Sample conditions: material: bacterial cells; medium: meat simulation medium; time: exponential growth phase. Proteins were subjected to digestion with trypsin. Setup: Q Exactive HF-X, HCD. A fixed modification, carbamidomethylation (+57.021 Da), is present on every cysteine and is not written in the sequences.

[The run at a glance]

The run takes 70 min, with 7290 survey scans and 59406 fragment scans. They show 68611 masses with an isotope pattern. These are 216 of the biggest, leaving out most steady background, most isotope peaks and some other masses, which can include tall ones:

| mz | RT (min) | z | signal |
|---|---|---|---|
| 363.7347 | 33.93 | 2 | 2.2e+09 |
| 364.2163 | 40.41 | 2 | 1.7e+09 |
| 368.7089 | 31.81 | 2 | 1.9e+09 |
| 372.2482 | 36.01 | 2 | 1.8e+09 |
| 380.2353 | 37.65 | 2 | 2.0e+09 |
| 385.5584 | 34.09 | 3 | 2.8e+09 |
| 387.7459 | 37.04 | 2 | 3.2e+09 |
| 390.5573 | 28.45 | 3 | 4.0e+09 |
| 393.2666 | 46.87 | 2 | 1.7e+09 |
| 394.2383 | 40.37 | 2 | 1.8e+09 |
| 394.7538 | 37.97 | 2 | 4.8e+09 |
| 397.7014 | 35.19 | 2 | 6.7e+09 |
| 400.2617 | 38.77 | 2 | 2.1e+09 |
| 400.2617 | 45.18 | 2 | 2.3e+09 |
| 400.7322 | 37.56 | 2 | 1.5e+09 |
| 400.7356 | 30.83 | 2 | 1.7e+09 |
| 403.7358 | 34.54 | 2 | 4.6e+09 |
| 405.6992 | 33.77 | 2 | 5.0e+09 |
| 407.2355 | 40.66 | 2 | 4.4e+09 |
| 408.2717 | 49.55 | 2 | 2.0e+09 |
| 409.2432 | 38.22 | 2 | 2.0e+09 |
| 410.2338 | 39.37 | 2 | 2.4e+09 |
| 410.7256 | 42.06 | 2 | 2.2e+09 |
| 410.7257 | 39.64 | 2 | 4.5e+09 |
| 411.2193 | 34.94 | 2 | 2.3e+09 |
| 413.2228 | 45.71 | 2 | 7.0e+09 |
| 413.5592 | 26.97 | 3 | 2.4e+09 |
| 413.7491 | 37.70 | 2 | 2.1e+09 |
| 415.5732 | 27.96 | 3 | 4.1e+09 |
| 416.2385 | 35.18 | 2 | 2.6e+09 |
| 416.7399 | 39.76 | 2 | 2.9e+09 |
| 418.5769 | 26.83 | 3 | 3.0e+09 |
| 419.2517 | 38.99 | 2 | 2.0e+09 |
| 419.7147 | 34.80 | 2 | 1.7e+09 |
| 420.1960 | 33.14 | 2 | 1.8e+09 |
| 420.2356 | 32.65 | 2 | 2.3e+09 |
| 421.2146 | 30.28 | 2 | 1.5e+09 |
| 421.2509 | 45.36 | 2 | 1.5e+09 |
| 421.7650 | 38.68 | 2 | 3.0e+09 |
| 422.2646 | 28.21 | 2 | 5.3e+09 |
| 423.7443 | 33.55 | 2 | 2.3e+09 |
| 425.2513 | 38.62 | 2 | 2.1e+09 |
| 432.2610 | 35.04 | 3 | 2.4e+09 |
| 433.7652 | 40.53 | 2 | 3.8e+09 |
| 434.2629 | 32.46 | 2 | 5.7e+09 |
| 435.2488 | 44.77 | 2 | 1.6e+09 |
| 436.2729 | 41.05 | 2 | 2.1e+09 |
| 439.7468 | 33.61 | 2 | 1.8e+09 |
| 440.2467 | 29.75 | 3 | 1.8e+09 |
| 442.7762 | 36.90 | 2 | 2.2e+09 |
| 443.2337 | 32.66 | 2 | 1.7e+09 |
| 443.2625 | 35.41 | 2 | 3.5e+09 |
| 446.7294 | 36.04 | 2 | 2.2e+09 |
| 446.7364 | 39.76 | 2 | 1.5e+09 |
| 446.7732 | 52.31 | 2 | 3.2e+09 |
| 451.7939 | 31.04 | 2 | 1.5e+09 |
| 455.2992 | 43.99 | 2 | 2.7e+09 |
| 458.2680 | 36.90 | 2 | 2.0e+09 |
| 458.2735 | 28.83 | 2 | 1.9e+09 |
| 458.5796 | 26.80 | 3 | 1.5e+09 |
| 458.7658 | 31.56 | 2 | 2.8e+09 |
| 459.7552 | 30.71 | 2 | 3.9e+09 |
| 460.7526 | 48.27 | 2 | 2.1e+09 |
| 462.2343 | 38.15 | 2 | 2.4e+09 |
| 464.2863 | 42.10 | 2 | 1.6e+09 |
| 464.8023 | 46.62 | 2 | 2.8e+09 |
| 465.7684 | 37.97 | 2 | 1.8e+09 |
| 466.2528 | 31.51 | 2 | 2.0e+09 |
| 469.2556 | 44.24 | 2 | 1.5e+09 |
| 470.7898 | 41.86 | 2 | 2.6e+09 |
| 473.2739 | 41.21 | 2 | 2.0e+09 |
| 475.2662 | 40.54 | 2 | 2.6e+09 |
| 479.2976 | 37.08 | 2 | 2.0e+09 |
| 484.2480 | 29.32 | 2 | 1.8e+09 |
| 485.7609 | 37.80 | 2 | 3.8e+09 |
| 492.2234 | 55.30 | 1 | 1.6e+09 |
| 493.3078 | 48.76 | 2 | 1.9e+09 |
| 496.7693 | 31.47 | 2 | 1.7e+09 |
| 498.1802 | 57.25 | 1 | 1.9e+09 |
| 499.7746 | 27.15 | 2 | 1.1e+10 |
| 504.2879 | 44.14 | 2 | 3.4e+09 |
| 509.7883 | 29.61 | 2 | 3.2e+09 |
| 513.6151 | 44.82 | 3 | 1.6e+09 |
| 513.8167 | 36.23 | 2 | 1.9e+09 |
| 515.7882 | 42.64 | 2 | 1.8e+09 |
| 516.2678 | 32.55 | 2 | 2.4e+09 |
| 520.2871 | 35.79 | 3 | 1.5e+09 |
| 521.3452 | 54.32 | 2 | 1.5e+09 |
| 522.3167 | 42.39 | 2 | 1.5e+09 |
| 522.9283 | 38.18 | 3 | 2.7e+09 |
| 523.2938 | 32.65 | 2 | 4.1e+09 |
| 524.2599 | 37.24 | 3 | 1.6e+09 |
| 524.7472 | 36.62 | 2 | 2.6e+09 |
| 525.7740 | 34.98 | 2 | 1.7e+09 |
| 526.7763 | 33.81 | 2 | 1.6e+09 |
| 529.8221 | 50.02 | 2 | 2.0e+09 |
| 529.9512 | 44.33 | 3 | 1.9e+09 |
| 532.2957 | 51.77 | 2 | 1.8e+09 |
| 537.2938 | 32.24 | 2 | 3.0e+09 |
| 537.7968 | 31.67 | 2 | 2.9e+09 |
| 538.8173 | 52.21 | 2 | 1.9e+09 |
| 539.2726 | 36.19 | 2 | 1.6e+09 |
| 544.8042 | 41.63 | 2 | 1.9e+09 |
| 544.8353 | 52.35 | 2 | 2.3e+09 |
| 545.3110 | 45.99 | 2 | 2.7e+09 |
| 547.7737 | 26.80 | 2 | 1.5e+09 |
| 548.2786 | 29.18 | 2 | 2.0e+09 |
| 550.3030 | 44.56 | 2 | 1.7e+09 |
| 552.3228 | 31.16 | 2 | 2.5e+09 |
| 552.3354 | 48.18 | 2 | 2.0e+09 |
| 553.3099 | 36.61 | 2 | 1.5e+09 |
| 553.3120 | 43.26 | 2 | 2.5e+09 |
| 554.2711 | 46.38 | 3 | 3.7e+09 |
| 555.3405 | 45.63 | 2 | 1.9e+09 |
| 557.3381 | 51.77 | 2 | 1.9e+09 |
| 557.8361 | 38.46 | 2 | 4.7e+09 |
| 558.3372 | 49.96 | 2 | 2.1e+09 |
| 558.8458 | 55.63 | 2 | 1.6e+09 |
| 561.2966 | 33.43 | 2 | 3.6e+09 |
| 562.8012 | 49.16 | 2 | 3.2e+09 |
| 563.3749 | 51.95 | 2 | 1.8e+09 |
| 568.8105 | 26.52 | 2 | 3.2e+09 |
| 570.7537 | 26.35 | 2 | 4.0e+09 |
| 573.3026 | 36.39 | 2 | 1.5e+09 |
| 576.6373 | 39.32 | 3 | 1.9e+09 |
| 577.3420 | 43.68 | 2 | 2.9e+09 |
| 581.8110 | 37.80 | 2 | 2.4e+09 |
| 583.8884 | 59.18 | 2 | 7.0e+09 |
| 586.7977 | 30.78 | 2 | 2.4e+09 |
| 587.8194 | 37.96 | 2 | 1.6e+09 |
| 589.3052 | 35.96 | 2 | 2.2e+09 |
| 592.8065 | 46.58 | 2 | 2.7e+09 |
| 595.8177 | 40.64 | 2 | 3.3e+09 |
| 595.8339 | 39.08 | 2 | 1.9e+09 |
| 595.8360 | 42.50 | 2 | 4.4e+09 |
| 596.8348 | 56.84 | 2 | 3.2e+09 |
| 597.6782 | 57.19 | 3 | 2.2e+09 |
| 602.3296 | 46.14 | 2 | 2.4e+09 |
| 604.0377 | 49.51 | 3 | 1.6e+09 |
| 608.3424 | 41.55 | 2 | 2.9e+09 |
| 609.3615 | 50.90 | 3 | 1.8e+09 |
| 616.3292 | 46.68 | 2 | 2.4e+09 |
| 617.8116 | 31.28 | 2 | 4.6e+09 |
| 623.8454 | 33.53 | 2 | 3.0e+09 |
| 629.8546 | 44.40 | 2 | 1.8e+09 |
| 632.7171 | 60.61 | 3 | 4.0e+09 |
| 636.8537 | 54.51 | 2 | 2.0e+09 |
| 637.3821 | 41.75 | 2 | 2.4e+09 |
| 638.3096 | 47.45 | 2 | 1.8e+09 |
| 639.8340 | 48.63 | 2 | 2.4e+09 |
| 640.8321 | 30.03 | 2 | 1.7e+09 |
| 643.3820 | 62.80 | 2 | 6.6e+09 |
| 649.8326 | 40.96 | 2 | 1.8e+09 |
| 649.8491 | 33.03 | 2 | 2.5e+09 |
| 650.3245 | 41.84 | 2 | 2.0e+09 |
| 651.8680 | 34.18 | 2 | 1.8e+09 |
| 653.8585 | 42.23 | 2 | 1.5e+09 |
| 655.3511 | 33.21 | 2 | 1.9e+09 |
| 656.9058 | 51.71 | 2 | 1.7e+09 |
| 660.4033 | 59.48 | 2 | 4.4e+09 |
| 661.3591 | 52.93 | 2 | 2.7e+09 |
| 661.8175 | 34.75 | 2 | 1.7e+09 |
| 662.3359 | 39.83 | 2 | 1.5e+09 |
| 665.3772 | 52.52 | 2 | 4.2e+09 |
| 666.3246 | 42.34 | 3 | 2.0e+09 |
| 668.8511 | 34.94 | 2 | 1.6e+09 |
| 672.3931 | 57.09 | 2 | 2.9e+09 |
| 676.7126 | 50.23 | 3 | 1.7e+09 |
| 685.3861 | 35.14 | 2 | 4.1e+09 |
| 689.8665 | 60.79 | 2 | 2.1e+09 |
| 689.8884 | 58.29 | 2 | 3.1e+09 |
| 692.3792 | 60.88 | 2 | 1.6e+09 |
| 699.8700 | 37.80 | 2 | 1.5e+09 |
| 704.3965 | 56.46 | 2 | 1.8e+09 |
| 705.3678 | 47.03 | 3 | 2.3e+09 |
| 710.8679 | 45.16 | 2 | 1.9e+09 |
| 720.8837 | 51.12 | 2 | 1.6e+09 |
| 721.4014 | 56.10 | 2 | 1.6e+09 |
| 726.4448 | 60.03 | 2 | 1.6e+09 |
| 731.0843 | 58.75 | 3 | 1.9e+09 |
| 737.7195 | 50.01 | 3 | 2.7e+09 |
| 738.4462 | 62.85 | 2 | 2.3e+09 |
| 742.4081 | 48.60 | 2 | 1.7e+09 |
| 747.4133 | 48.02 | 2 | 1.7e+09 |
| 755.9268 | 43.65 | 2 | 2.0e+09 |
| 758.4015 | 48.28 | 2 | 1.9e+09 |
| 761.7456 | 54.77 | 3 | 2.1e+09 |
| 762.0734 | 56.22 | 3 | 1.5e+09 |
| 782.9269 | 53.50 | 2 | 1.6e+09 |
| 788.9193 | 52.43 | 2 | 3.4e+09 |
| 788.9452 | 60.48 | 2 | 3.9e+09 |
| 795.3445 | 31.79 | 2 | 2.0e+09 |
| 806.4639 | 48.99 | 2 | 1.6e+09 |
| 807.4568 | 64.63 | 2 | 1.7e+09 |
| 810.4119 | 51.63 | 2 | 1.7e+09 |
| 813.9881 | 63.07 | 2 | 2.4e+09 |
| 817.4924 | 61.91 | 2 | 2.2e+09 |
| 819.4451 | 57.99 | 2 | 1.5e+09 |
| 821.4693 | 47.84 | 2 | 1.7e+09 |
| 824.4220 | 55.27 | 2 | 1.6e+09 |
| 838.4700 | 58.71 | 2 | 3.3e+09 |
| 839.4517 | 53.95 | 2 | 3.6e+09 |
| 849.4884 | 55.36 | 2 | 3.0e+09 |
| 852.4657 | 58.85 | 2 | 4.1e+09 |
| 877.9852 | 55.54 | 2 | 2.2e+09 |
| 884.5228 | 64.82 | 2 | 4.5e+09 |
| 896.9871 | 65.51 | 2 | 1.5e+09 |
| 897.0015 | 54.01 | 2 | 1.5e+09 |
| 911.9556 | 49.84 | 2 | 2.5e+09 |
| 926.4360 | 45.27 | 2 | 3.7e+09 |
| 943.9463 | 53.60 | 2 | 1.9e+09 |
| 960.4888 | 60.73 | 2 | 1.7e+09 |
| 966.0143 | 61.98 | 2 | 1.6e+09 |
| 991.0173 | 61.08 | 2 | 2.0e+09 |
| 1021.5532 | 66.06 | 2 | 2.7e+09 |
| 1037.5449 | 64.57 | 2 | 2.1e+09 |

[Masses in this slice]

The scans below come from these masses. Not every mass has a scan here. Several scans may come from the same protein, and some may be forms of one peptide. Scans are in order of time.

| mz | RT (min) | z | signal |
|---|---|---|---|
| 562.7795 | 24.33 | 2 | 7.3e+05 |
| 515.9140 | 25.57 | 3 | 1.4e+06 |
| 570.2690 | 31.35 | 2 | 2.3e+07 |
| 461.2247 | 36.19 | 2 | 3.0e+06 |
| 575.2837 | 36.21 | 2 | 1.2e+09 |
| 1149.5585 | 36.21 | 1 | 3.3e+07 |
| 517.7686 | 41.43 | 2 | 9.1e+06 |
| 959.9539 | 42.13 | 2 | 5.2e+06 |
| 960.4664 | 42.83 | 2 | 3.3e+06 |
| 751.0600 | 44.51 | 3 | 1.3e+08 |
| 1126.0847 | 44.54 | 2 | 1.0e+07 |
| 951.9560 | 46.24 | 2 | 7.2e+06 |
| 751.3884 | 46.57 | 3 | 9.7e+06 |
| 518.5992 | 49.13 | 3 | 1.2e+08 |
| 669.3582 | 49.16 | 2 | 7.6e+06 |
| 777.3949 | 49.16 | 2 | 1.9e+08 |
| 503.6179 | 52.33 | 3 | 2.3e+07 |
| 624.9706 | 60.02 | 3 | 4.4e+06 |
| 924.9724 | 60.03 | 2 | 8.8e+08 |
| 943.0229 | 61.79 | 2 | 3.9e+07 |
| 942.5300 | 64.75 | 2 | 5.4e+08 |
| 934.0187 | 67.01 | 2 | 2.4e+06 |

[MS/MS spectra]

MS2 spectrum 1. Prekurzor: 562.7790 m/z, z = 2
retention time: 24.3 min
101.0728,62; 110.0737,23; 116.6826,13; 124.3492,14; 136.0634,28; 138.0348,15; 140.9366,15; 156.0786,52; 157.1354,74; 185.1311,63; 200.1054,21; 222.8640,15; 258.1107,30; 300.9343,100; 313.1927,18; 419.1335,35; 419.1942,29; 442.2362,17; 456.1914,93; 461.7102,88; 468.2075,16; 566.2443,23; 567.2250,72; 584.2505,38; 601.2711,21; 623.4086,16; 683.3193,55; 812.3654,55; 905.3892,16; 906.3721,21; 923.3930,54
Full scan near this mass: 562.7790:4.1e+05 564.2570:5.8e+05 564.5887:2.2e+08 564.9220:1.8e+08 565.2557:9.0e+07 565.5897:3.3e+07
Call: LAQEVQGNEH
How sure: confident
Source protein: UPF0342 protein BTBSAS_90085 (yheA, A0A1D2L2L8)
Matched peaks: y4 = 456.19, y8-H2O^2+ = 461.71, a2 = 157.14, y5-NH3 = 567.23, b2 = 185.13, Q immonium = 101.07, y7 = 812.37, y6 = 683.32, y8-NH3 = 923.39, y1 = 156.08, y5 = 584.25, int QE = 258.11, H immonium = 110.07, y5-H2O = 566.24, int AQ = 200.11, b3 = 313.19, b4 = 442.24

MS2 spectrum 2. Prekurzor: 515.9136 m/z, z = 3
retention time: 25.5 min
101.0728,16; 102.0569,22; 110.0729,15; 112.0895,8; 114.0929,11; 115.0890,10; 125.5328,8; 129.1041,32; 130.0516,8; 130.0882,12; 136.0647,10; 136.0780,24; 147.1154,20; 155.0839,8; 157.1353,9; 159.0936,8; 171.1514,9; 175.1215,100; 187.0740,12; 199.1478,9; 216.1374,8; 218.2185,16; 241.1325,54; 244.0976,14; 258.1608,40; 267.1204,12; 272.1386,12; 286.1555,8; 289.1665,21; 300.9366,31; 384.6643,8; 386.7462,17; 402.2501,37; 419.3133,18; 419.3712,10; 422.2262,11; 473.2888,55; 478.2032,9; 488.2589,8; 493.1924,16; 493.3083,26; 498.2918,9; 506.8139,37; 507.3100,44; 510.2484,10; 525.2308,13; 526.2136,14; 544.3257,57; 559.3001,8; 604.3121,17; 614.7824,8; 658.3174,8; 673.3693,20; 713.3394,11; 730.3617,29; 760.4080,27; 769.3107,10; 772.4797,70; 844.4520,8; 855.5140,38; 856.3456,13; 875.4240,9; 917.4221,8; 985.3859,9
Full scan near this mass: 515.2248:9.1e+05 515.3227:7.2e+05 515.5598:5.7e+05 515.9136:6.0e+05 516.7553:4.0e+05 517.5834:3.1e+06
Call: unidentified

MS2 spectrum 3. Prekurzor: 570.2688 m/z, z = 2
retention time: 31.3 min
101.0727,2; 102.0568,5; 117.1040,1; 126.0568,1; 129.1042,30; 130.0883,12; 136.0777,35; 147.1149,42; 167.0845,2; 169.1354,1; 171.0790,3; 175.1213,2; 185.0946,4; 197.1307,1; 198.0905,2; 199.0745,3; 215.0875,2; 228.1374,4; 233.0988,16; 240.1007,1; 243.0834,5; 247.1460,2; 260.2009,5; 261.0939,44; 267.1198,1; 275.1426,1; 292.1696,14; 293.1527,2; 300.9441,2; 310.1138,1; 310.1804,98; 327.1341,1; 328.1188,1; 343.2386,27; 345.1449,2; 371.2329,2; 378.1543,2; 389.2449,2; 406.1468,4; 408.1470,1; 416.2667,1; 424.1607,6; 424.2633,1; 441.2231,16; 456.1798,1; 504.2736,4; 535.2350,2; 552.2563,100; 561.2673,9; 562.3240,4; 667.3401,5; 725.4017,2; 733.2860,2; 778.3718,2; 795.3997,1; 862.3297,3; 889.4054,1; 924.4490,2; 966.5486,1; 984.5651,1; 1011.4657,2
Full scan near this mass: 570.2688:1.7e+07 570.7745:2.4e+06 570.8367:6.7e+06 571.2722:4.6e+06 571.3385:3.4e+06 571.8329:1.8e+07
Call: QSEQYN[Deamidated]ELK
How sure: probable
Source protein: UPF0342 protein BTBSAS_90085 (yheA, A0A1D2L2L8)
Matched peaks: y1 = 147.11, Y immonium = 136.08, y1-H2O = 129.10, y1-NH3 = 130.09, p-H2O^2+ = 561.27, y5 = 667.34, y2 = 260.20, E immonium = 102.06, y4 = 504.27, b7-H2O = 862.33, b2-NH3 = 199.07, y6-NH3 = 778.37, a1 = 101.07, y7 = 924.45, y3 = 389.24, y3-H2O = 371.23, b3 = 345.14, b6-H2O = 733.29, b2-H2O = 198.09, y6 = 795.40, b3-NH3 = 328.12, b4-NH3 = 456.18, b3-H2O = 327.13, int YN[Deamidated]E = 408.15

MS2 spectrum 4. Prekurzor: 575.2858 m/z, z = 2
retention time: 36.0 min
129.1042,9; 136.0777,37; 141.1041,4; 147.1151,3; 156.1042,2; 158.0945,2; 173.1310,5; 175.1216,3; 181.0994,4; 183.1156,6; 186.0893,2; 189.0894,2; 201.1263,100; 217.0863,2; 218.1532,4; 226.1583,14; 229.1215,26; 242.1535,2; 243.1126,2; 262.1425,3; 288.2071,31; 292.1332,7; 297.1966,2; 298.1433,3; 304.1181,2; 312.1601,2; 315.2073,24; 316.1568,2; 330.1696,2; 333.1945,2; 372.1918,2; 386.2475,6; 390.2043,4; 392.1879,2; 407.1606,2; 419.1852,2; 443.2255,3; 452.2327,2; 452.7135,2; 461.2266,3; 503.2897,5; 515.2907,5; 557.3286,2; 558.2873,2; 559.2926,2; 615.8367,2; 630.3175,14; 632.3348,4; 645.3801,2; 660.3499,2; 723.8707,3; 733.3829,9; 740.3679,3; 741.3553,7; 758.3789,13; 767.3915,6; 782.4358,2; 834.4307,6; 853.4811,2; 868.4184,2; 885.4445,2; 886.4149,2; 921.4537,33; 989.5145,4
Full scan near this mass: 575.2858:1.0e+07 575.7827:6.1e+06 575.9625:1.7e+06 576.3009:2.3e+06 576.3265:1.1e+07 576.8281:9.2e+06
Call: DLYQDEAPKA
How sure: confident
Source protein: UPF0342 protein BTBSAS_90085 (yheA, A0A1D2L2L8)
Matched peaks: a2 = 201.13, Y immonium = 136.08, y8 = 921.45, b2 = 229.12, y3 = 315.21, int PK = 226.16, y6 = 630.32, y7 = 758.38, y7-NH3 = 741.36, int YQ = 292.13, y4 = 386.25, y5 = 515.29, y2 = 218.15, y8^2+ = 461.23, y7-H2O = 740.37, int EAP = 298.14, y8-NH3^2+ = 452.71, b3 = 392.19, int YQD = 407.16, y3-H2O = 297.20

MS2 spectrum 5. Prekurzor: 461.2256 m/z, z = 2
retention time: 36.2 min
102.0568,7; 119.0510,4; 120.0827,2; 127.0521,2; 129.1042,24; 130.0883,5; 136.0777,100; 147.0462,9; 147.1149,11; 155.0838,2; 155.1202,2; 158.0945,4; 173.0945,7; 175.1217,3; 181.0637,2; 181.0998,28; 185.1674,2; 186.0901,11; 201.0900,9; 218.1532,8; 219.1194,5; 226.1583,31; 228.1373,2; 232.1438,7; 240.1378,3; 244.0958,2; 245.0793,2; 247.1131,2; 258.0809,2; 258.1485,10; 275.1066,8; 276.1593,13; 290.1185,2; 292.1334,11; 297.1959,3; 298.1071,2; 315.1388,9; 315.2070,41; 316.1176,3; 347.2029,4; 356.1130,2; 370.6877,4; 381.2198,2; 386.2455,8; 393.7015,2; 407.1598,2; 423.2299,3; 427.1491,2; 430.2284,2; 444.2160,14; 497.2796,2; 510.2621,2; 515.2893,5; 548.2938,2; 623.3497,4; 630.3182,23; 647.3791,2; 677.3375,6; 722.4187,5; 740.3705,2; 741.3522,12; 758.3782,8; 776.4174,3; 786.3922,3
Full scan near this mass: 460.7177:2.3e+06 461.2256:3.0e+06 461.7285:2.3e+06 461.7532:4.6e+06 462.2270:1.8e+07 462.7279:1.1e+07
Compared with scan 4, this peptide measures about 228.12 Da lighter. The two peak together, so the shorter may have broken off the longer in the ion source. Shared peaks include that scan's y2, y3, y4, y5, y6 and y7.
Call: YQDEAPKA
How sure: confident
Source protein: UPF0342 protein BTBSAS_90085 (yheA, A0A1D2L2L8)
Matched peaks: Y immonium = 136.08, y3 = 315.21, int PK = 226.16, y6 = 630.32, y7-NH3 = 741.35, b2 = 292.13, y5^2+ = 258.15, int EA = 201.09, y4 = 386.25, y2 = 218.15, y7 = 758.38, b2-NH3 = 275.11, int EA-CO = 173.09, E immonium = 102.06, y5 = 515.29, y7-H2O^2+ = 370.69, y3-H2O = 297.20, int DEA = 316.12, b3 = 407.16, int DE = 245.08, y7-H2O = 740.37, y5-H2O = 497.28, int QD = 244.10, int DEA-H2O = 298.11

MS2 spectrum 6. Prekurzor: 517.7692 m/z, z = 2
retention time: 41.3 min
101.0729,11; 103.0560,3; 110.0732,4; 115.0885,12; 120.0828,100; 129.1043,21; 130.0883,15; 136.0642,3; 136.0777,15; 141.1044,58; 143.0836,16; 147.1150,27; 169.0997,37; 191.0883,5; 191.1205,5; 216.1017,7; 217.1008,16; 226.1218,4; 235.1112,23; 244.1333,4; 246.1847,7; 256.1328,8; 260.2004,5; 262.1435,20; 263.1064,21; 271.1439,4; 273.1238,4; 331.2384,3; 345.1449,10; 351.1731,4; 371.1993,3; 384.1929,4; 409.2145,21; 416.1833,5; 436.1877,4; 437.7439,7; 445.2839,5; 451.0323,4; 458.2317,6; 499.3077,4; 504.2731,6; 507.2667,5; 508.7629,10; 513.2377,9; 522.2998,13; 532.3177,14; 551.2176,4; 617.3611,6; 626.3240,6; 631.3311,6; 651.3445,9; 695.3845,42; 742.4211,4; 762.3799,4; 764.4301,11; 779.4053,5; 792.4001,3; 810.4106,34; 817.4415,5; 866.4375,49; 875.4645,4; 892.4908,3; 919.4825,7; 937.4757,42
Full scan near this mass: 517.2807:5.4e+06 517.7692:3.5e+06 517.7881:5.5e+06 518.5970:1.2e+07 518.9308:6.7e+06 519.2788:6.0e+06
Call: PASQELFDK
How sure: confident
Source protein: UPF0342 protein BTBSAS_90085 (yheA, A0A1D2L2L8)
Matched peaks: F immonium = 120.08, a2 = 141.10, y7 = 866.44, y8 = 937.48, b2 = 169.10, y1 = 147.12, int FD-CO = 235.11, y1-H2O = 129.10, y3 = 409.21, int FD = 263.11, y2 = 262.14, y1-NH3 = 130.09, y4 = 522.30, Q immonium = 101.07, int SQE = 345.14, p-H2O^2+ = 508.76, b5 = 513.24, y5 = 651.34, b3 = 256.13, int SQ = 216.10, int SQEL = 458.23, b6 = 626.32, y6 = 779.41, int ASQE = 416.18, b4 = 384.19, y6-NH3 = 762.38, y2-H2O = 244.13, int QEL = 371.20

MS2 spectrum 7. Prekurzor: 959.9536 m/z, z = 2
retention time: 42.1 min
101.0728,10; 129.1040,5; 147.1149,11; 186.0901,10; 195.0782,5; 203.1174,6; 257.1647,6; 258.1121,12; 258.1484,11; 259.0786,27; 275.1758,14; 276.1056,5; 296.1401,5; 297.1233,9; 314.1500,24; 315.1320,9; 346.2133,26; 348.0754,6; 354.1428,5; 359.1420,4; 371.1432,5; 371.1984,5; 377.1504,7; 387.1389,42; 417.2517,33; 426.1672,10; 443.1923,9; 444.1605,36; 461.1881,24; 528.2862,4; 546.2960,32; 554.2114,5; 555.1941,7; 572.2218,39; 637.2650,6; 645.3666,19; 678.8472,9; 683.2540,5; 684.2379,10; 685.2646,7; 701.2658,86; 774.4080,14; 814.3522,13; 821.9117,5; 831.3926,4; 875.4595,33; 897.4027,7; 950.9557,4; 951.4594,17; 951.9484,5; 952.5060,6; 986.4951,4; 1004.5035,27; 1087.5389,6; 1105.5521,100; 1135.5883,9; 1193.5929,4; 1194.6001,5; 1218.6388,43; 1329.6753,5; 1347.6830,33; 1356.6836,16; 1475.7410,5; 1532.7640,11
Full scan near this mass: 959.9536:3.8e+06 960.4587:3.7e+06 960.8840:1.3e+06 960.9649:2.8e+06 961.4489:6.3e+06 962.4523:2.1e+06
Call: [Gln->pyro-Glu]-QM[Oxidation]QGQEITETEVEAAQK
How sure: confident
Source protein: UPF0342 protein BTBSAS_90085 (yheA, A0A1D2L2L8)
Matched peaks: y10 = 1105.55, b6 = 701.27, y11 = 1218.64, b3 = 387.14, b5 = 572.22, b4 = 444.16, y4 = 417.25, y12 = 1347.68, y8 = 875.46, y5 = 546.30, y9 = 1004.50, b2 = 259.08, y3 = 346.21, int M[Oxidation]QGQ = 461.19, int QGQ = 314.15, y6 = 645.37, y7 = 774.41, y2 = 275.18, b7 = 814.35, int QE = 258.11, y1 = 147.11, y2-NH3 = 258.15, y14 = 1532.76, b6-NH3 = 684.24, Q immonium = 101.07, int QG = 186.09, int QGQE = 443.19, int GQE-H2O = 297.12, int GQE = 315.13, b5-NH3 = 555.19, y10-H2O = 1087.54, y2-H2O = 257.16, b6-CH4SO = 637.27, b2-CH4SO = 195.08, y13 = 1475.74, b6-H2O = 683.25, y12-H2O = 1329.68, int M[Oxidation]Q = 276.11, y1-H2O = 129.10, int QEI = 371.20, b5-H2O = 554.21, y15-H2O^2+ = 821.91, p-H2O^2+ = 950.96, a3 = 359.14, y5-H2O = 528.29, y9-H2O = 986.50

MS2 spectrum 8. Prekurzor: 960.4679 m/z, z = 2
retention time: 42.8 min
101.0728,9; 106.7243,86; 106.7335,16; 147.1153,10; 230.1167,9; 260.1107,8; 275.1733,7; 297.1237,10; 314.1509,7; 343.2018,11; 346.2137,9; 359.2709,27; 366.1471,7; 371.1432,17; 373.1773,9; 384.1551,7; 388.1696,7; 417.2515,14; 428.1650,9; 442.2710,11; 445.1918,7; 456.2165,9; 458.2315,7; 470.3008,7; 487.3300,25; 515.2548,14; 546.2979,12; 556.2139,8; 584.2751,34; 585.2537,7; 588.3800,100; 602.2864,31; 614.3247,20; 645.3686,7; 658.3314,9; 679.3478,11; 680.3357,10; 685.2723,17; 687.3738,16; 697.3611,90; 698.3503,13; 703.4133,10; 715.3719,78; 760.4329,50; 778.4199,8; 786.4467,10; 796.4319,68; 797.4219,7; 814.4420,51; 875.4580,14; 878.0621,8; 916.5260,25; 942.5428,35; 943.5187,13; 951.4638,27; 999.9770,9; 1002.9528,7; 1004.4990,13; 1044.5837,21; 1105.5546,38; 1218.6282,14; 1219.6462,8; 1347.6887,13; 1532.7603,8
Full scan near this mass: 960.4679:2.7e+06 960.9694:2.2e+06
Against scan 7, the neutral mass is about 1.03 Da heavier. The peaks in common include scan 7's y5, y6, y8, y9, y10, y11, y12 and y14. Shifted by that mass: scan 7's b2 to 260.11, b3 to 388.17, b4 to 445.19.
Call: QMQGQEITETEVEAAQK
How sure: confident
Source protein: UPF0342 protein BTBSAS_90085 (yheA, A0A1D2L2L8)
Matched peaks: y10 = 1105.55, p-H2O^2+ = 951.46, b3-NH3 = 371.14, b6-NH3 = 685.27, y8 = 875.46, y4 = 417.25, y11 = 1218.63, y9 = 1004.50, y12 = 1347.69, y5 = 546.30, y1 = 147.12, a1 = 101.07, y3 = 346.21, b4-NH3 = 428.17, y14 = 1532.76, b2 = 260.11, b3 = 388.17, b4 = 445.19, y6 = 645.37, int QGQ = 314.15, y2 = 275.17

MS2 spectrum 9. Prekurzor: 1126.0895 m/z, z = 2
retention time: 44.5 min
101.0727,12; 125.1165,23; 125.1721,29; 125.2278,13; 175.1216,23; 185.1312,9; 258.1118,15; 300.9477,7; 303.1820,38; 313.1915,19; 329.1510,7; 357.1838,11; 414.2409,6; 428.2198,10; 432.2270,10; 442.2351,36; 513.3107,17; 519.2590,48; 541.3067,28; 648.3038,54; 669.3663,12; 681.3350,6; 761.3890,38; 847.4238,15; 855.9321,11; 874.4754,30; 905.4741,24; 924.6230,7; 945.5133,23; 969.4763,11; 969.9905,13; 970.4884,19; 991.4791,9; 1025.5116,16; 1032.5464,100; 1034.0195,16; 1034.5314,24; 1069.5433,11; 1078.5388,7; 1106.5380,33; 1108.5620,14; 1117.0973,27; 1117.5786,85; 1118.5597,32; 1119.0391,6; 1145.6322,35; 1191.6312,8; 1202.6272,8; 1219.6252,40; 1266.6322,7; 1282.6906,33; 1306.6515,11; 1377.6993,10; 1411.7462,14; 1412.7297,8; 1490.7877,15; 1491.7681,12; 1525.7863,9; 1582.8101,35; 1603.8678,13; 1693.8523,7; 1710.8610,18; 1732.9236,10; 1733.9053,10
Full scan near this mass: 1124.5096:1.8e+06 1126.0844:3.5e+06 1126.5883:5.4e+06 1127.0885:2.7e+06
Against scan 1, this peptide measures about 1126.62 Da heavier. Recurring here: that scan's b2, b3 and b4. Shifted by that mass: scan 1's y1 to 1282.69 (y11 here), y4 to 1582.81 (y14 here), y5 to 1710.86 (y15 here).
Call: LAQEVQGNEHISALIESEQR
How sure: confident
Source protein: UPF0342 protein BTBSAS_90085 (yheA, A0A1D2L2L8)
Matched peaks: y9 = 1032.55, p-NH3^2+ = 1117.58, y5 = 648.30, y4 = 519.26, b11 = 1219.63, y2 = 303.18, y6 = 761.39, b4 = 442.24, y14 = 1582.81, y10 = 1145.63, b10 = 1106.54, y11 = 1282.69, y7 = 874.48, b5 = 541.31, y16^2+ = 905.47, y1 = 175.12, y8 = 945.51, y17^2+ isotope = 970.49, b3 = 313.19, y15 = 1710.86, a5 = 513.31, y18^2+ = 1034.02, y18-NH3^2+ = 1025.51, int QE = 258.11, y15-NH3^2+ = 847.42, b14 = 1490.79, y12 = 1411.75, y17^2+ = 969.99, b15 = 1603.87, b6 = 669.37, Q immonium = 101.07, b9 = 969.48, int QEV = 357.18, y19^2+ = 1069.54, b12 = 1306.65, y15^2+ = 855.93, b13 = 1377.70, int AQEV = 428.22, b16 = 1732.92, y3 = 432.23, b2 = 185.13, y13 = 1525.79, a11 = 1191.63, int AQE = 329.15, y15-NH3 = 1693.85, a10 = 1078.54, a4 = 414.24

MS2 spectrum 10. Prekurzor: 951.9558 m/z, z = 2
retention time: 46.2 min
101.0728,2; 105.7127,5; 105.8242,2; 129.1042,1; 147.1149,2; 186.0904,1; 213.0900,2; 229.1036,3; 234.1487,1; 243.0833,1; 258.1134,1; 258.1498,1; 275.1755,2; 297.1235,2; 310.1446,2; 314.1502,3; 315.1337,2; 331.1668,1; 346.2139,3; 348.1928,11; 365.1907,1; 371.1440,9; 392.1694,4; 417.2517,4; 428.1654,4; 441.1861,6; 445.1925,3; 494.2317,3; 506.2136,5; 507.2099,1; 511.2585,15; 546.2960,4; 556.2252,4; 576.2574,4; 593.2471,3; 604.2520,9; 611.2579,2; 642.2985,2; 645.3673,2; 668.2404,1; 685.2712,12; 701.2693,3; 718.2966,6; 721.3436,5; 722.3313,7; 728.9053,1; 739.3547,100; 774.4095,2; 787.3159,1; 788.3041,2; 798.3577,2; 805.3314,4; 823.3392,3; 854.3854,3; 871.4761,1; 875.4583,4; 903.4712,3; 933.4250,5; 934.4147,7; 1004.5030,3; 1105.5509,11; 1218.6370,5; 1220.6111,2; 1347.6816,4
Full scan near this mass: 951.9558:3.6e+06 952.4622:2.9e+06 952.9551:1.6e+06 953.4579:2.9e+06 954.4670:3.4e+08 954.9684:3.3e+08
Compared with scan 7, this peptide measures about 16.00 Da lighter. Recurring here: that scan's y5, y6, y7, y8, y9, y10, y11 and y12. Moved by the same mass: that scan's b2 to 243.08, b3 to 371.14, b4 to 428.17, b5 to 556.23, b6 to 685.27.
Call: [Gln->pyro-Glu]-QMQGQEITETEVEAAQK
How sure: confident
Source protein: UPF0342 protein BTBSAS_90085 (yheA, A0A1D2L2L8)
Matched peaks: b6 = 685.27, y10 = 1105.55, b3 = 371.14, y11 = 1218.64, b5 = 556.23, y4 = 417.25, y5 = 546.30, b4 = 428.17, y8 = 875.46, y12 = 1347.68, y9 = 1004.50, y3 = 346.21, int MQGQ = 445.19, int QGQ = 314.15, int GQE = 315.13, int GQE-H2O = 297.12, y1 = 147.11, y6 = 645.37, Q immonium = 101.07, y2 = 275.18, y7 = 774.41, b7 = 798.36, y1-H2O = 129.10, b6-NH3 = 668.24, b2 = 243.08, y2-NH3 = 258.15

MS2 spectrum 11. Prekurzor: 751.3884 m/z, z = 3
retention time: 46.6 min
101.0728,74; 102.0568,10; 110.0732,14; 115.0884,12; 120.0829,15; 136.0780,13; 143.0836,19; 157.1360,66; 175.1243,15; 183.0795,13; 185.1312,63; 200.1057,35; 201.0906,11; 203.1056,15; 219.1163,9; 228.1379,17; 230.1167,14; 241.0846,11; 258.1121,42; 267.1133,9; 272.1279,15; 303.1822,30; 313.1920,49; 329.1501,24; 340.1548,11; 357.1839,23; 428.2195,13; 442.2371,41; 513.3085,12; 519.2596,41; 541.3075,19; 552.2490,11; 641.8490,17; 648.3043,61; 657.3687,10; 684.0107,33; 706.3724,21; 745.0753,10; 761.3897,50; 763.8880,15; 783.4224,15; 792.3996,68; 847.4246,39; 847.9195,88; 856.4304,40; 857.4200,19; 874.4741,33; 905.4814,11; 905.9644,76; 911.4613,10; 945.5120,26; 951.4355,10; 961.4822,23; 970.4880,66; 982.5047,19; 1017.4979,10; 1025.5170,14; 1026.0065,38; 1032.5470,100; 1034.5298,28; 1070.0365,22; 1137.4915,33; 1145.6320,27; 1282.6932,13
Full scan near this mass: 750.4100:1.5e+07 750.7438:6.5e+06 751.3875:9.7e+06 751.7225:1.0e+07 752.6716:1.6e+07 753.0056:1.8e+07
Against scan 9, the neutral mass is about 0.98 Da heavier. Recurring here: that scan's y4, y5, y6, y7, y8, y9, y10 and y11. Shifted by that mass, divided by the ion's charge: that scan's y15^2+ to 856.43, y16^2+ to 905.96, y17^2+ to 970.49, y19^2+ to 1070.04.
Call: LAQEVQGN[Deamidated]EHISALIESEQR
How sure: confident
Source protein: UPF0342 protein BTBSAS_90085 (yheA, A0A1D2L2L8)
Matched peaks: y9 = 1032.55, y15-NH3^2+ = 847.92, y16^2+ = 905.96, Q immonium = 101.07, y14^2+ = 792.40, a2 = 157.14, y17^2+ = 970.49, b2 = 185.13, y5 = 648.30, y6 = 761.39, b3 = 313.19, int QE = 258.11, b4 = 442.24, y4 = 519.26, y15^2+ = 856.43, y15-H2O^2+ = 847.42, y18-NH3^2+ = 1026.01, int AQ = 200.11, y7 = 874.47, y2 = 303.18, y10 = 1145.63, y8 = 945.51, int AQE = 329.15, int QEV = 357.18, y17-H2O^2+ = 961.48, y19^2+ = 1070.04, y12^2+ = 706.37, b5 = 541.31, int VQ = 228.14, y11^2+ = 641.85, y13^2+ = 763.89, y1 = 175.12, int QE-CO = 230.12, y18-H2O^2+ = 1025.52, H immonium = 110.07, y11 = 1282.69, int AQEV = 428.22, a5 = 513.31, E immonium = 102.06, int EH = 267.11

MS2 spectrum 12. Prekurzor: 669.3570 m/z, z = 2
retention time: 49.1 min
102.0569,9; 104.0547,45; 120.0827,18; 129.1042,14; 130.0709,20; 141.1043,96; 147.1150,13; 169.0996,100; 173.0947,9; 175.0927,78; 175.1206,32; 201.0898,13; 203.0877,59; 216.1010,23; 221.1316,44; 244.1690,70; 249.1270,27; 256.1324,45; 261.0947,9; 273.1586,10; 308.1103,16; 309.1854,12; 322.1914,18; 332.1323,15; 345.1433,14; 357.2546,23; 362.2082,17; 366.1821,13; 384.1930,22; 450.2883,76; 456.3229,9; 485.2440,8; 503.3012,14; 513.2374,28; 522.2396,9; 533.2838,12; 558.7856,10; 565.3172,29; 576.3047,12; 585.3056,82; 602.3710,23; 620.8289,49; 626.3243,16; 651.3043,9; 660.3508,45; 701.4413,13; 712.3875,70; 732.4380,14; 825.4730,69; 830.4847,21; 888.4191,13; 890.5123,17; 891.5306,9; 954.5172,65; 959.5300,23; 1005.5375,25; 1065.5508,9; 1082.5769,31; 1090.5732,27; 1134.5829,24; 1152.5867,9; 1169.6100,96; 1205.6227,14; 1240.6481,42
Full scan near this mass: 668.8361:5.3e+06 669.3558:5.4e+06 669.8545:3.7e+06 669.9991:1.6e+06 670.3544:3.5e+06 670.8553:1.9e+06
Against scan 6, the neutral mass is about 303.18 Da heavier. The peaks in common include that scan's b2, b3, b4, b5 and b6. Moved by the same mass: that scan's y1 to 450.29 (y3 here), y2 to 565.32 (y4 here), y3 to 712.39 (y5 here), y4 to 825.47 (y6 here), y5 to 954.52 (y7 here).
Call: PASQELFDKFR
How sure: confident
Source protein: UPF0342 protein BTBSAS_90085 (yheA, A0A1D2L2L8)
Matched peaks: b2 = 169.10, a2 = 141.10, y9 = 1169.61, y9^2+ = 585.31, y3 = 450.29, y5 = 712.39, y6 = 825.47, y7 = 954.52, y10^2+ = 620.83, b3 = 256.13, p-H2O^2+ = 660.35, y10 = 1240.65, y1 = 175.12, y8 = 1082.58, y4 = 565.32, b5 = 513.24, int SQ = 216.10, b4 = 384.19, y2 = 322.19, F immonium = 120.08, b6 = 626.32, int SQE = 345.14, b8 = 888.42, b4-H2O = 366.18, y9-H2O^2+ = 576.30, y8-NH3^2+ = 533.28, y8-NH3 = 1065.55, y9-NH3 = 1152.59, E immonium = 102.06, a5 = 485.24

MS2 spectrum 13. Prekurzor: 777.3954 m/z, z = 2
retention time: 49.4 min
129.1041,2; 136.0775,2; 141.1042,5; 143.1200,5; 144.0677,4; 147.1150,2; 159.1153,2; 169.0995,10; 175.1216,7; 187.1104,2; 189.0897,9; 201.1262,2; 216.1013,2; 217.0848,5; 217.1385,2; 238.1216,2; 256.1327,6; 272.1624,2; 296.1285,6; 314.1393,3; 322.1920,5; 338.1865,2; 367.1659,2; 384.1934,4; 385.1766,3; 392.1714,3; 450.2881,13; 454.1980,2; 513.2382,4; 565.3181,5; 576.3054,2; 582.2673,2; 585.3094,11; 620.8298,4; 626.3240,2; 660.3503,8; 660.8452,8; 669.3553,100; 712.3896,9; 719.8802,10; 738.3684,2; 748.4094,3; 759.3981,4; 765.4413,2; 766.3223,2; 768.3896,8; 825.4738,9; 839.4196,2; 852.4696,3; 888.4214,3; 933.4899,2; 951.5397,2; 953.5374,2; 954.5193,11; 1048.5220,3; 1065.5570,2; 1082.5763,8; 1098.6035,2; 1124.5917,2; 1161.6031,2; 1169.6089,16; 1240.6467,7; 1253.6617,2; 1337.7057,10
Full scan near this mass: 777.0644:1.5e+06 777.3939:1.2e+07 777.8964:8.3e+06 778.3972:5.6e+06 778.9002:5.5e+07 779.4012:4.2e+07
Relative to scan 12, the neutral mass is about 216.08 Da heavier. The two peak together, so the shorter may have broken off the longer in the ion source. The peaks in common include scan 12's y5, y6, y7, y8, y9, y9^2+, y10 and y10^2+. Shifted by that mass: that scan's b2 to 385.18 (b4 here).
Call: DTPASQELFDKFR
How sure: confident
Source protein: UPF0342 protein BTBSAS_90085 (yheA, A0A1D2L2L8)
Matched peaks: y11^2+ = 669.36, y9 = 1169.61, y3 = 450.29, y9^2+ = 585.31, y7 = 954.52, y12^2+ = 719.88, int PA = 169.10, y11 = 1337.71, y6 = 825.47, a2 = 189.09, y5 = 712.39, y11-NH3^2+ = 660.85, y11-H2O^2+ = 660.35, y8 = 1082.58, p-H2O^2+ = 768.39, y1 = 175.12, y10 = 1240.65, int PAS = 256.13, b3-H2O = 296.13, y4 = 565.32, b2 = 217.08, int PA-CO = 141.10, y2 = 322.19, int PASQE = 513.24, y10^2+ = 620.83, int PASQ = 384.19, b4 = 385.18, b3 = 314.14, int PASQEL = 626.32, int SQ = 216.10, y8-NH3 = 1065.56, int PAS-H2O = 238.12, b5-H2O = 454.20, b4-H2O = 367.17, y9-H2O^2+ = 576.31

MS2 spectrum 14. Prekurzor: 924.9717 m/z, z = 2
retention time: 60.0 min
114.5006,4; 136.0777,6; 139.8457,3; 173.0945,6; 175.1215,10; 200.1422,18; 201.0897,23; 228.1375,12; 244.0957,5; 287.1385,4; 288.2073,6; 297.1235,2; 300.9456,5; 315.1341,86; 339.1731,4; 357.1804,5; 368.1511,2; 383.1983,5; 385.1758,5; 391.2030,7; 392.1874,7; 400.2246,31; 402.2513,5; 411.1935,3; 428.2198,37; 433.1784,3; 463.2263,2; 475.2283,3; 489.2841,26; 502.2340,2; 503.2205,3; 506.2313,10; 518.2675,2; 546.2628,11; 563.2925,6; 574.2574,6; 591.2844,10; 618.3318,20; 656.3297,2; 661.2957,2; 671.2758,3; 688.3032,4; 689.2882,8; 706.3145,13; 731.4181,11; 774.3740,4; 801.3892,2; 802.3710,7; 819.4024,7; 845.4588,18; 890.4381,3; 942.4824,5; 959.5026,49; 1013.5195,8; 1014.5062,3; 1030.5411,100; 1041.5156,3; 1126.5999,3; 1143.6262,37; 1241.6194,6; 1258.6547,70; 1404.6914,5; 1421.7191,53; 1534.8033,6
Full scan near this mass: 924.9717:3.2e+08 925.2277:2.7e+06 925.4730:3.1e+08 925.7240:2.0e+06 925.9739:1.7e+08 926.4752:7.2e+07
Call: AENLYDIANNLESNLR
How sure: confident
Source protein: UPF0342 protein BTBSAS_90085 (yheA, A0A1D2L2L8)
Matched peaks: y9 = 1030.54, b3 = 315.13, y11 = 1258.65, y12 = 1421.72, y8 = 959.50, y10 = 1143.63, b4 = 428.22, a4 = 400.22, y4 = 489.28, b2 = 201.09, y5 = 618.33, y7 = 845.46, int NL-CO = 200.14, b6 = 706.31, int NL = 228.14, y6 = 731.42, y1 = 175.12, b5 = 591.28, int NLYD = 506.23, y9-NH3 = 1013.52, b6-NH3 = 689.29, int NLY = 391.20, int LYD = 392.19, b7 = 819.40, b7-NH3 = 802.37, y11-NH3 = 1241.62, a5 = 563.29, Y immonium = 136.08, a2 = 173.09, b5-NH3 = 574.26, y2 = 288.21, y13 = 1534.80, y3 = 402.25, int EN = 244.10, y8-NH3 = 942.48, int ENL = 357.18, y12-NH3 = 1404.69, b6-H2O = 688.30, a3 = 287.14, int ENL-H2O = 339.17, b8 = 890.44, y10-NH3 = 1126.60, b4-NH3 = 411.19, int YDIA = 463.23, b7-H2O = 801.39, b3-H2O = 297.12

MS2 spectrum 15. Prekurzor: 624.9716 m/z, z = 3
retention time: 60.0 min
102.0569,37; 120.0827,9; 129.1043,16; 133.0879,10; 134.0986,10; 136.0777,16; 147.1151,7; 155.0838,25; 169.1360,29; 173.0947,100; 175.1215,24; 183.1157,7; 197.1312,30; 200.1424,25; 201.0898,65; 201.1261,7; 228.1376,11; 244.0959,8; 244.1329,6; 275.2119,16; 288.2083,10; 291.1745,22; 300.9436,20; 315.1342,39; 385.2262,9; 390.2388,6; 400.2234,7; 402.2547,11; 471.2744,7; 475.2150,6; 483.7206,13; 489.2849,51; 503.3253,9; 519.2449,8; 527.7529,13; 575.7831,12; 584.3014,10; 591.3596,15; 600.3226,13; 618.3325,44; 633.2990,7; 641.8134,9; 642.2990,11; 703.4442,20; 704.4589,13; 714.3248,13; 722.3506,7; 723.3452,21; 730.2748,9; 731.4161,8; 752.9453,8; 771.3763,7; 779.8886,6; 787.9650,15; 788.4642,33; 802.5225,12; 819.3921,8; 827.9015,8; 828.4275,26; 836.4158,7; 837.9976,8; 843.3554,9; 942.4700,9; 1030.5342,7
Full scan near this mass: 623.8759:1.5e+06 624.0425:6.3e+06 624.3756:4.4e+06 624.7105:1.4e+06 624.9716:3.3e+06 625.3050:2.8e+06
Against scan 14, this peptide measures about 23.96 Da heavier. The peaks in common include scan 14's b3, y1, y2, y3, y4, y5, y6 and y9. Shifted by that mass: scan 14's b6 to 730.27, b7 to 843.36.
Call: AENLYDIANNLESNLR with an aluminium ion in place of three protons (+23.958 Da); the site is not settled
How sure: probable
Source protein: UPF0342 protein BTBSAS_90085 (yheA, A0A1D2L2L8)
Matched peaks: a2 = 173.09, b2 = 201.09, y4 = 489.28, y5 = 618.33, b3 = 315.13, E immonium = 102.06, y7-NH3 = 828.43, int NL-CO = 200.14, y1 = 175.12, y12^2+ = 723.35, Y immonium = 136.08, y5-H2O = 600.32, int NL = 228.14, y3 = 402.25, y2 = 288.21, y3-NH3 = 385.23, y11^2+ = 641.81, y8-NH3 = 942.47, b6 = 730.27, b7 = 843.36, y14-H2O^2+ = 827.90, y6 = 731.42, int EN = 244.10, y11-NH3^2+ = 633.30, y9 = 1030.53, y4-H2O = 471.27, y13-NH3^2+ = 771.38, y13^2+ = 779.89

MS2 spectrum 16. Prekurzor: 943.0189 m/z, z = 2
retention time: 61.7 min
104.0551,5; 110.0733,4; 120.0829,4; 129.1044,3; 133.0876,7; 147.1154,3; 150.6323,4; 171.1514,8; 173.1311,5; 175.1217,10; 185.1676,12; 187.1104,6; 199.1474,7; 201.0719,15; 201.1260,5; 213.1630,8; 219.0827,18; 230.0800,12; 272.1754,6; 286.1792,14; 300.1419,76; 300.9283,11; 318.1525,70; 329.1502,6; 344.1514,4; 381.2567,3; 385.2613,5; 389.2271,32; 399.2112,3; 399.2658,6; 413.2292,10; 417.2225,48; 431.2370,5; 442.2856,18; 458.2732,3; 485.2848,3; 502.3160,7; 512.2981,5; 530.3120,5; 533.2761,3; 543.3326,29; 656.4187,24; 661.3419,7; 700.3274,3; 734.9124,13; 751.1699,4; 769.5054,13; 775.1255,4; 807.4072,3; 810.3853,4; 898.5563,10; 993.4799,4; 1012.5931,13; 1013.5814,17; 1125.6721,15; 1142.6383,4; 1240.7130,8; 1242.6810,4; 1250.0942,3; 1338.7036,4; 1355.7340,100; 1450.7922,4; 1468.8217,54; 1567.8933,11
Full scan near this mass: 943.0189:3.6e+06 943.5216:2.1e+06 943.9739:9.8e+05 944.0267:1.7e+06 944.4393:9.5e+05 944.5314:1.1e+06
Call: MSVVIN[Deamidated]DLNEIITGPLR
How sure: confident
Source protein: UPF0342 protein BTBSAS_90085 (yheA, A0A1D2L2L8)
Matched peaks: y12 = 1355.73, b3-H2O = 300.14, b3 = 318.15, y13 = 1468.82, b4 = 417.22, a4 = 389.23, y5 = 543.33, y6 = 656.42, b2 = 219.08, y4 = 442.29, y10 = 1125.67, b2-H2O = 201.07, int SVV = 286.18, y7 = 769.51, y9 = 1012.59, y13^2+ = 734.91, int VI-CO = 185.17, y14 = 1567.89, y8 = 898.56, y1 = 175.12, y11 = 1240.71, int VV-CO = 171.15, int VI = 213.16, int VV = 199.15, a5 = 502.32, int SV = 187.11, int SVVI = 399.27, b5 = 530.31, y3 = 385.26, b5-H2O = 512.30, M immonium = 104.06, int IN[Deamidated]D = 344.15, y12-NH3 = 1338.70, b4-H2O = 399.21

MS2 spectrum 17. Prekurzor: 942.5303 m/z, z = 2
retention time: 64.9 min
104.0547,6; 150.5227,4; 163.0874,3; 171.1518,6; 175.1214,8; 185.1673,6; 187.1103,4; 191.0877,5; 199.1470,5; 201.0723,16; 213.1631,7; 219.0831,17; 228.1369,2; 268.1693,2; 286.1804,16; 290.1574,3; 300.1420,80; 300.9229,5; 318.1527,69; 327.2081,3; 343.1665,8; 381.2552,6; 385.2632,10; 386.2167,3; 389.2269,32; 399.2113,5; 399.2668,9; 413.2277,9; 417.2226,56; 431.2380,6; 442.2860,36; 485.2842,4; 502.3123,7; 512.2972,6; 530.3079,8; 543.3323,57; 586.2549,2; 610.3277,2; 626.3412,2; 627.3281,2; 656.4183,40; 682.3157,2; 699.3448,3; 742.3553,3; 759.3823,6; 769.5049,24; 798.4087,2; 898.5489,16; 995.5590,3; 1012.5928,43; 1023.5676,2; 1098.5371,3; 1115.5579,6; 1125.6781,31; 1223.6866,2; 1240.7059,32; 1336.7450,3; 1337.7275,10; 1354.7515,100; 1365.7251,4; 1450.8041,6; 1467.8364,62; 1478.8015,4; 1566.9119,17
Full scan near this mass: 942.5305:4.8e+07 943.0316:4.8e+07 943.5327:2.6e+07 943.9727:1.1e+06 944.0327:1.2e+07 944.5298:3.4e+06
Compared with scan 16, this peptide measures about 0.98 Da lighter. Shared peaks include scan 16's y4, y5, y6, y7, y8, y9, y10 and y11. Shifted by that mass: that scan's y12 to 1354.75, y13 to 1467.84, y14 to 1566.91.
Call: MSVVINDLNEIITGPLR
How sure: confident
Source protein: UPF0342 protein BTBSAS_90085 (yheA, A0A1D2L2L8)
Matched peaks: y12 = 1354.75, b3-H2O = 300.14, b3 = 318.15, y13 = 1467.84, y5 = 543.33, b4 = 417.22, y9 = 1012.59, y6 = 656.42, y4 = 442.29, y11 = 1240.71, a4 = 389.23, y10 = 1125.68, y7 = 769.50, y14 = 1566.91, b2 = 219.08, b2-H2O = 201.07, int SVV = 286.18, y8 = 898.55, y3 = 385.26, y12-NH3 = 1337.73, int SVVI = 399.27, int IND = 343.17, b5 = 530.31, y1 = 175.12, a5 = 502.31, int VI = 213.16, b5-H2O = 512.30, y13-NH3 = 1450.80, int VV-CO = 171.15, M immonium = 104.05, b10 = 1115.56, int VI-CO = 185.17, b7 = 759.38, int VV = 199.15, b4-H2O = 399.21, a2 = 191.09, int SV = 187.11, b7-NH3 = 742.36, int VIN = 327.21, a3 = 290.16, y9-NH3 = 995.56, b10-NH3 = 1098.54, y12-H2O = 1336.75, int GPL = 268.17, int IN = 228.14, b6-NH3 = 627.33, y11-NH3 = 1223.69, b6-H2O = 626.34

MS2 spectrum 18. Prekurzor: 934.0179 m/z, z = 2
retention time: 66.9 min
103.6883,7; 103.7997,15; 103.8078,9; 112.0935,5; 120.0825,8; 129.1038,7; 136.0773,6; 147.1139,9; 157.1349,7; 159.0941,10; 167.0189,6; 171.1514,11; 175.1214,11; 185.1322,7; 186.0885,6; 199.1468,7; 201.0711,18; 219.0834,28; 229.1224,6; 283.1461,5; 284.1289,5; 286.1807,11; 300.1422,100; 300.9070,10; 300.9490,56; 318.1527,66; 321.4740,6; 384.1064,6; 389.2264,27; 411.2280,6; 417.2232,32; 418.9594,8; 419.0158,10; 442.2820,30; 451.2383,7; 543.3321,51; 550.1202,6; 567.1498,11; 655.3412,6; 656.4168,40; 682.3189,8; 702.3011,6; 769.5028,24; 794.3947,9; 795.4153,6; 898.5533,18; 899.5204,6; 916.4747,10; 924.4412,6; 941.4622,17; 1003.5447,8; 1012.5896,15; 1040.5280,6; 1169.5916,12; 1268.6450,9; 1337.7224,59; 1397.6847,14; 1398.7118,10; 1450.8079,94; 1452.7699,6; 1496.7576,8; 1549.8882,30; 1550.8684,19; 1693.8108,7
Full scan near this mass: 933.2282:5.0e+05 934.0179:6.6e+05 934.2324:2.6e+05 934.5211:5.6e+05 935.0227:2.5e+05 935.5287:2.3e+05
Against scan 17, the neutral mass is about 17.02 Da lighter. Shared peaks include scan 17's b4, y1, y4, y5, y6, y7, y8 and y9. Moved by the same mass: that scan's y12 to 1337.72, y13 to 1450.81, y14 to 1549.89.
Call: MSVVIN[Ammonia-loss]DLNEIITGPLR
How sure: likely
Source protein: UPF0342 protein BTBSAS_90085 (yheA, A0A1D2L2L8), if the peptide is right
Matched peaks: b3-H2O = 300.14, y13 = 1450.81, b3 = 318.15, y12 = 1337.72, y5 = 543.33, y6 = 656.42, b4 = 417.22, y14 = 1549.89, y4 = 442.28, b2 = 219.08, a4 = 389.23, y7 = 769.50, b2-H2O = 201.07, y8 = 898.55, y9 = 1012.59, int VV-CO = 171.15, y1 = 175.12, int SVV = 286.18, int VV = 199.15, int DL = 229.12

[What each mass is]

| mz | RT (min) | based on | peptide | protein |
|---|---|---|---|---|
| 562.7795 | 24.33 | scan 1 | LAQEVQGNEH | yheA |
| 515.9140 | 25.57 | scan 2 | unlabelled | - |
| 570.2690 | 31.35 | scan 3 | QSEQYN[Deamidated]ELK | yheA |
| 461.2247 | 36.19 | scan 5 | YQDEAPKA | yheA |
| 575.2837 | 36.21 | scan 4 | DLYQDEAPKA | yheA |
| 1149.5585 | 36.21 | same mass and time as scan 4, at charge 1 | DLYQDEAPKA | yheA |
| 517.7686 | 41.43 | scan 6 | PASQELFDK | yheA |
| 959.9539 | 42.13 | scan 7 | [Gln->pyro-Glu]-QM[Oxidation]QGQEITETEVEAAQK | yheA |
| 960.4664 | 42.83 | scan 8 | QMQGQEITETEVEAAQK | yheA |
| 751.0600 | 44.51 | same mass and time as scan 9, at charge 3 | LAQEVQGNEHISALIESEQR | yheA |
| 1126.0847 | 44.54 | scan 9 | LAQEVQGNEHISALIESEQR | yheA |
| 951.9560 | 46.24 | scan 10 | [Gln->pyro-Glu]-QMQGQEITETEVEAAQK | yheA |
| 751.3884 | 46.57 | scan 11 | LAQEVQGN[Deamidated]EHISALIESEQR | yheA |
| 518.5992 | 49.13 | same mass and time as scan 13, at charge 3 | DTPASQELFDKFR | yheA |
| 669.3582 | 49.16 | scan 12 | PASQELFDKFR | yheA |
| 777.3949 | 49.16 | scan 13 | DTPASQELFDKFR | yheA |
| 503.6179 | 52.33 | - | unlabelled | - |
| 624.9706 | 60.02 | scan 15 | AENLYDIANNLESNLR with an aluminium ion in place of three protons (+23.958 Da); the site is not settled | yheA |
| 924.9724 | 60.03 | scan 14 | AENLYDIANNLESNLR | yheA |
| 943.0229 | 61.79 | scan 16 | MSVVIN[Deamidated]DLNEIITGPLR | yheA |
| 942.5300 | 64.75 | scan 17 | MSVVINDLNEIITGPLR | yheA |
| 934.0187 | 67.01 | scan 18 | MSVVIN[Ammonia-loss]DLNEIITGPLR (uncertain) | yheA, if the peptide is right |

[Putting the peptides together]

- Scans 1, 3, 4, 5, 6, 7, 8, 9, 10, 11, 12, 13, 14, 15, 16 and 17: 11 peptides of UPF0342 protein BTBSAS_90085 (yheA, A0A1D2L2L8). These scans cover residues 2-26, 34-46 and 56-119 of its 119 residues. Scan 18 may belong here too.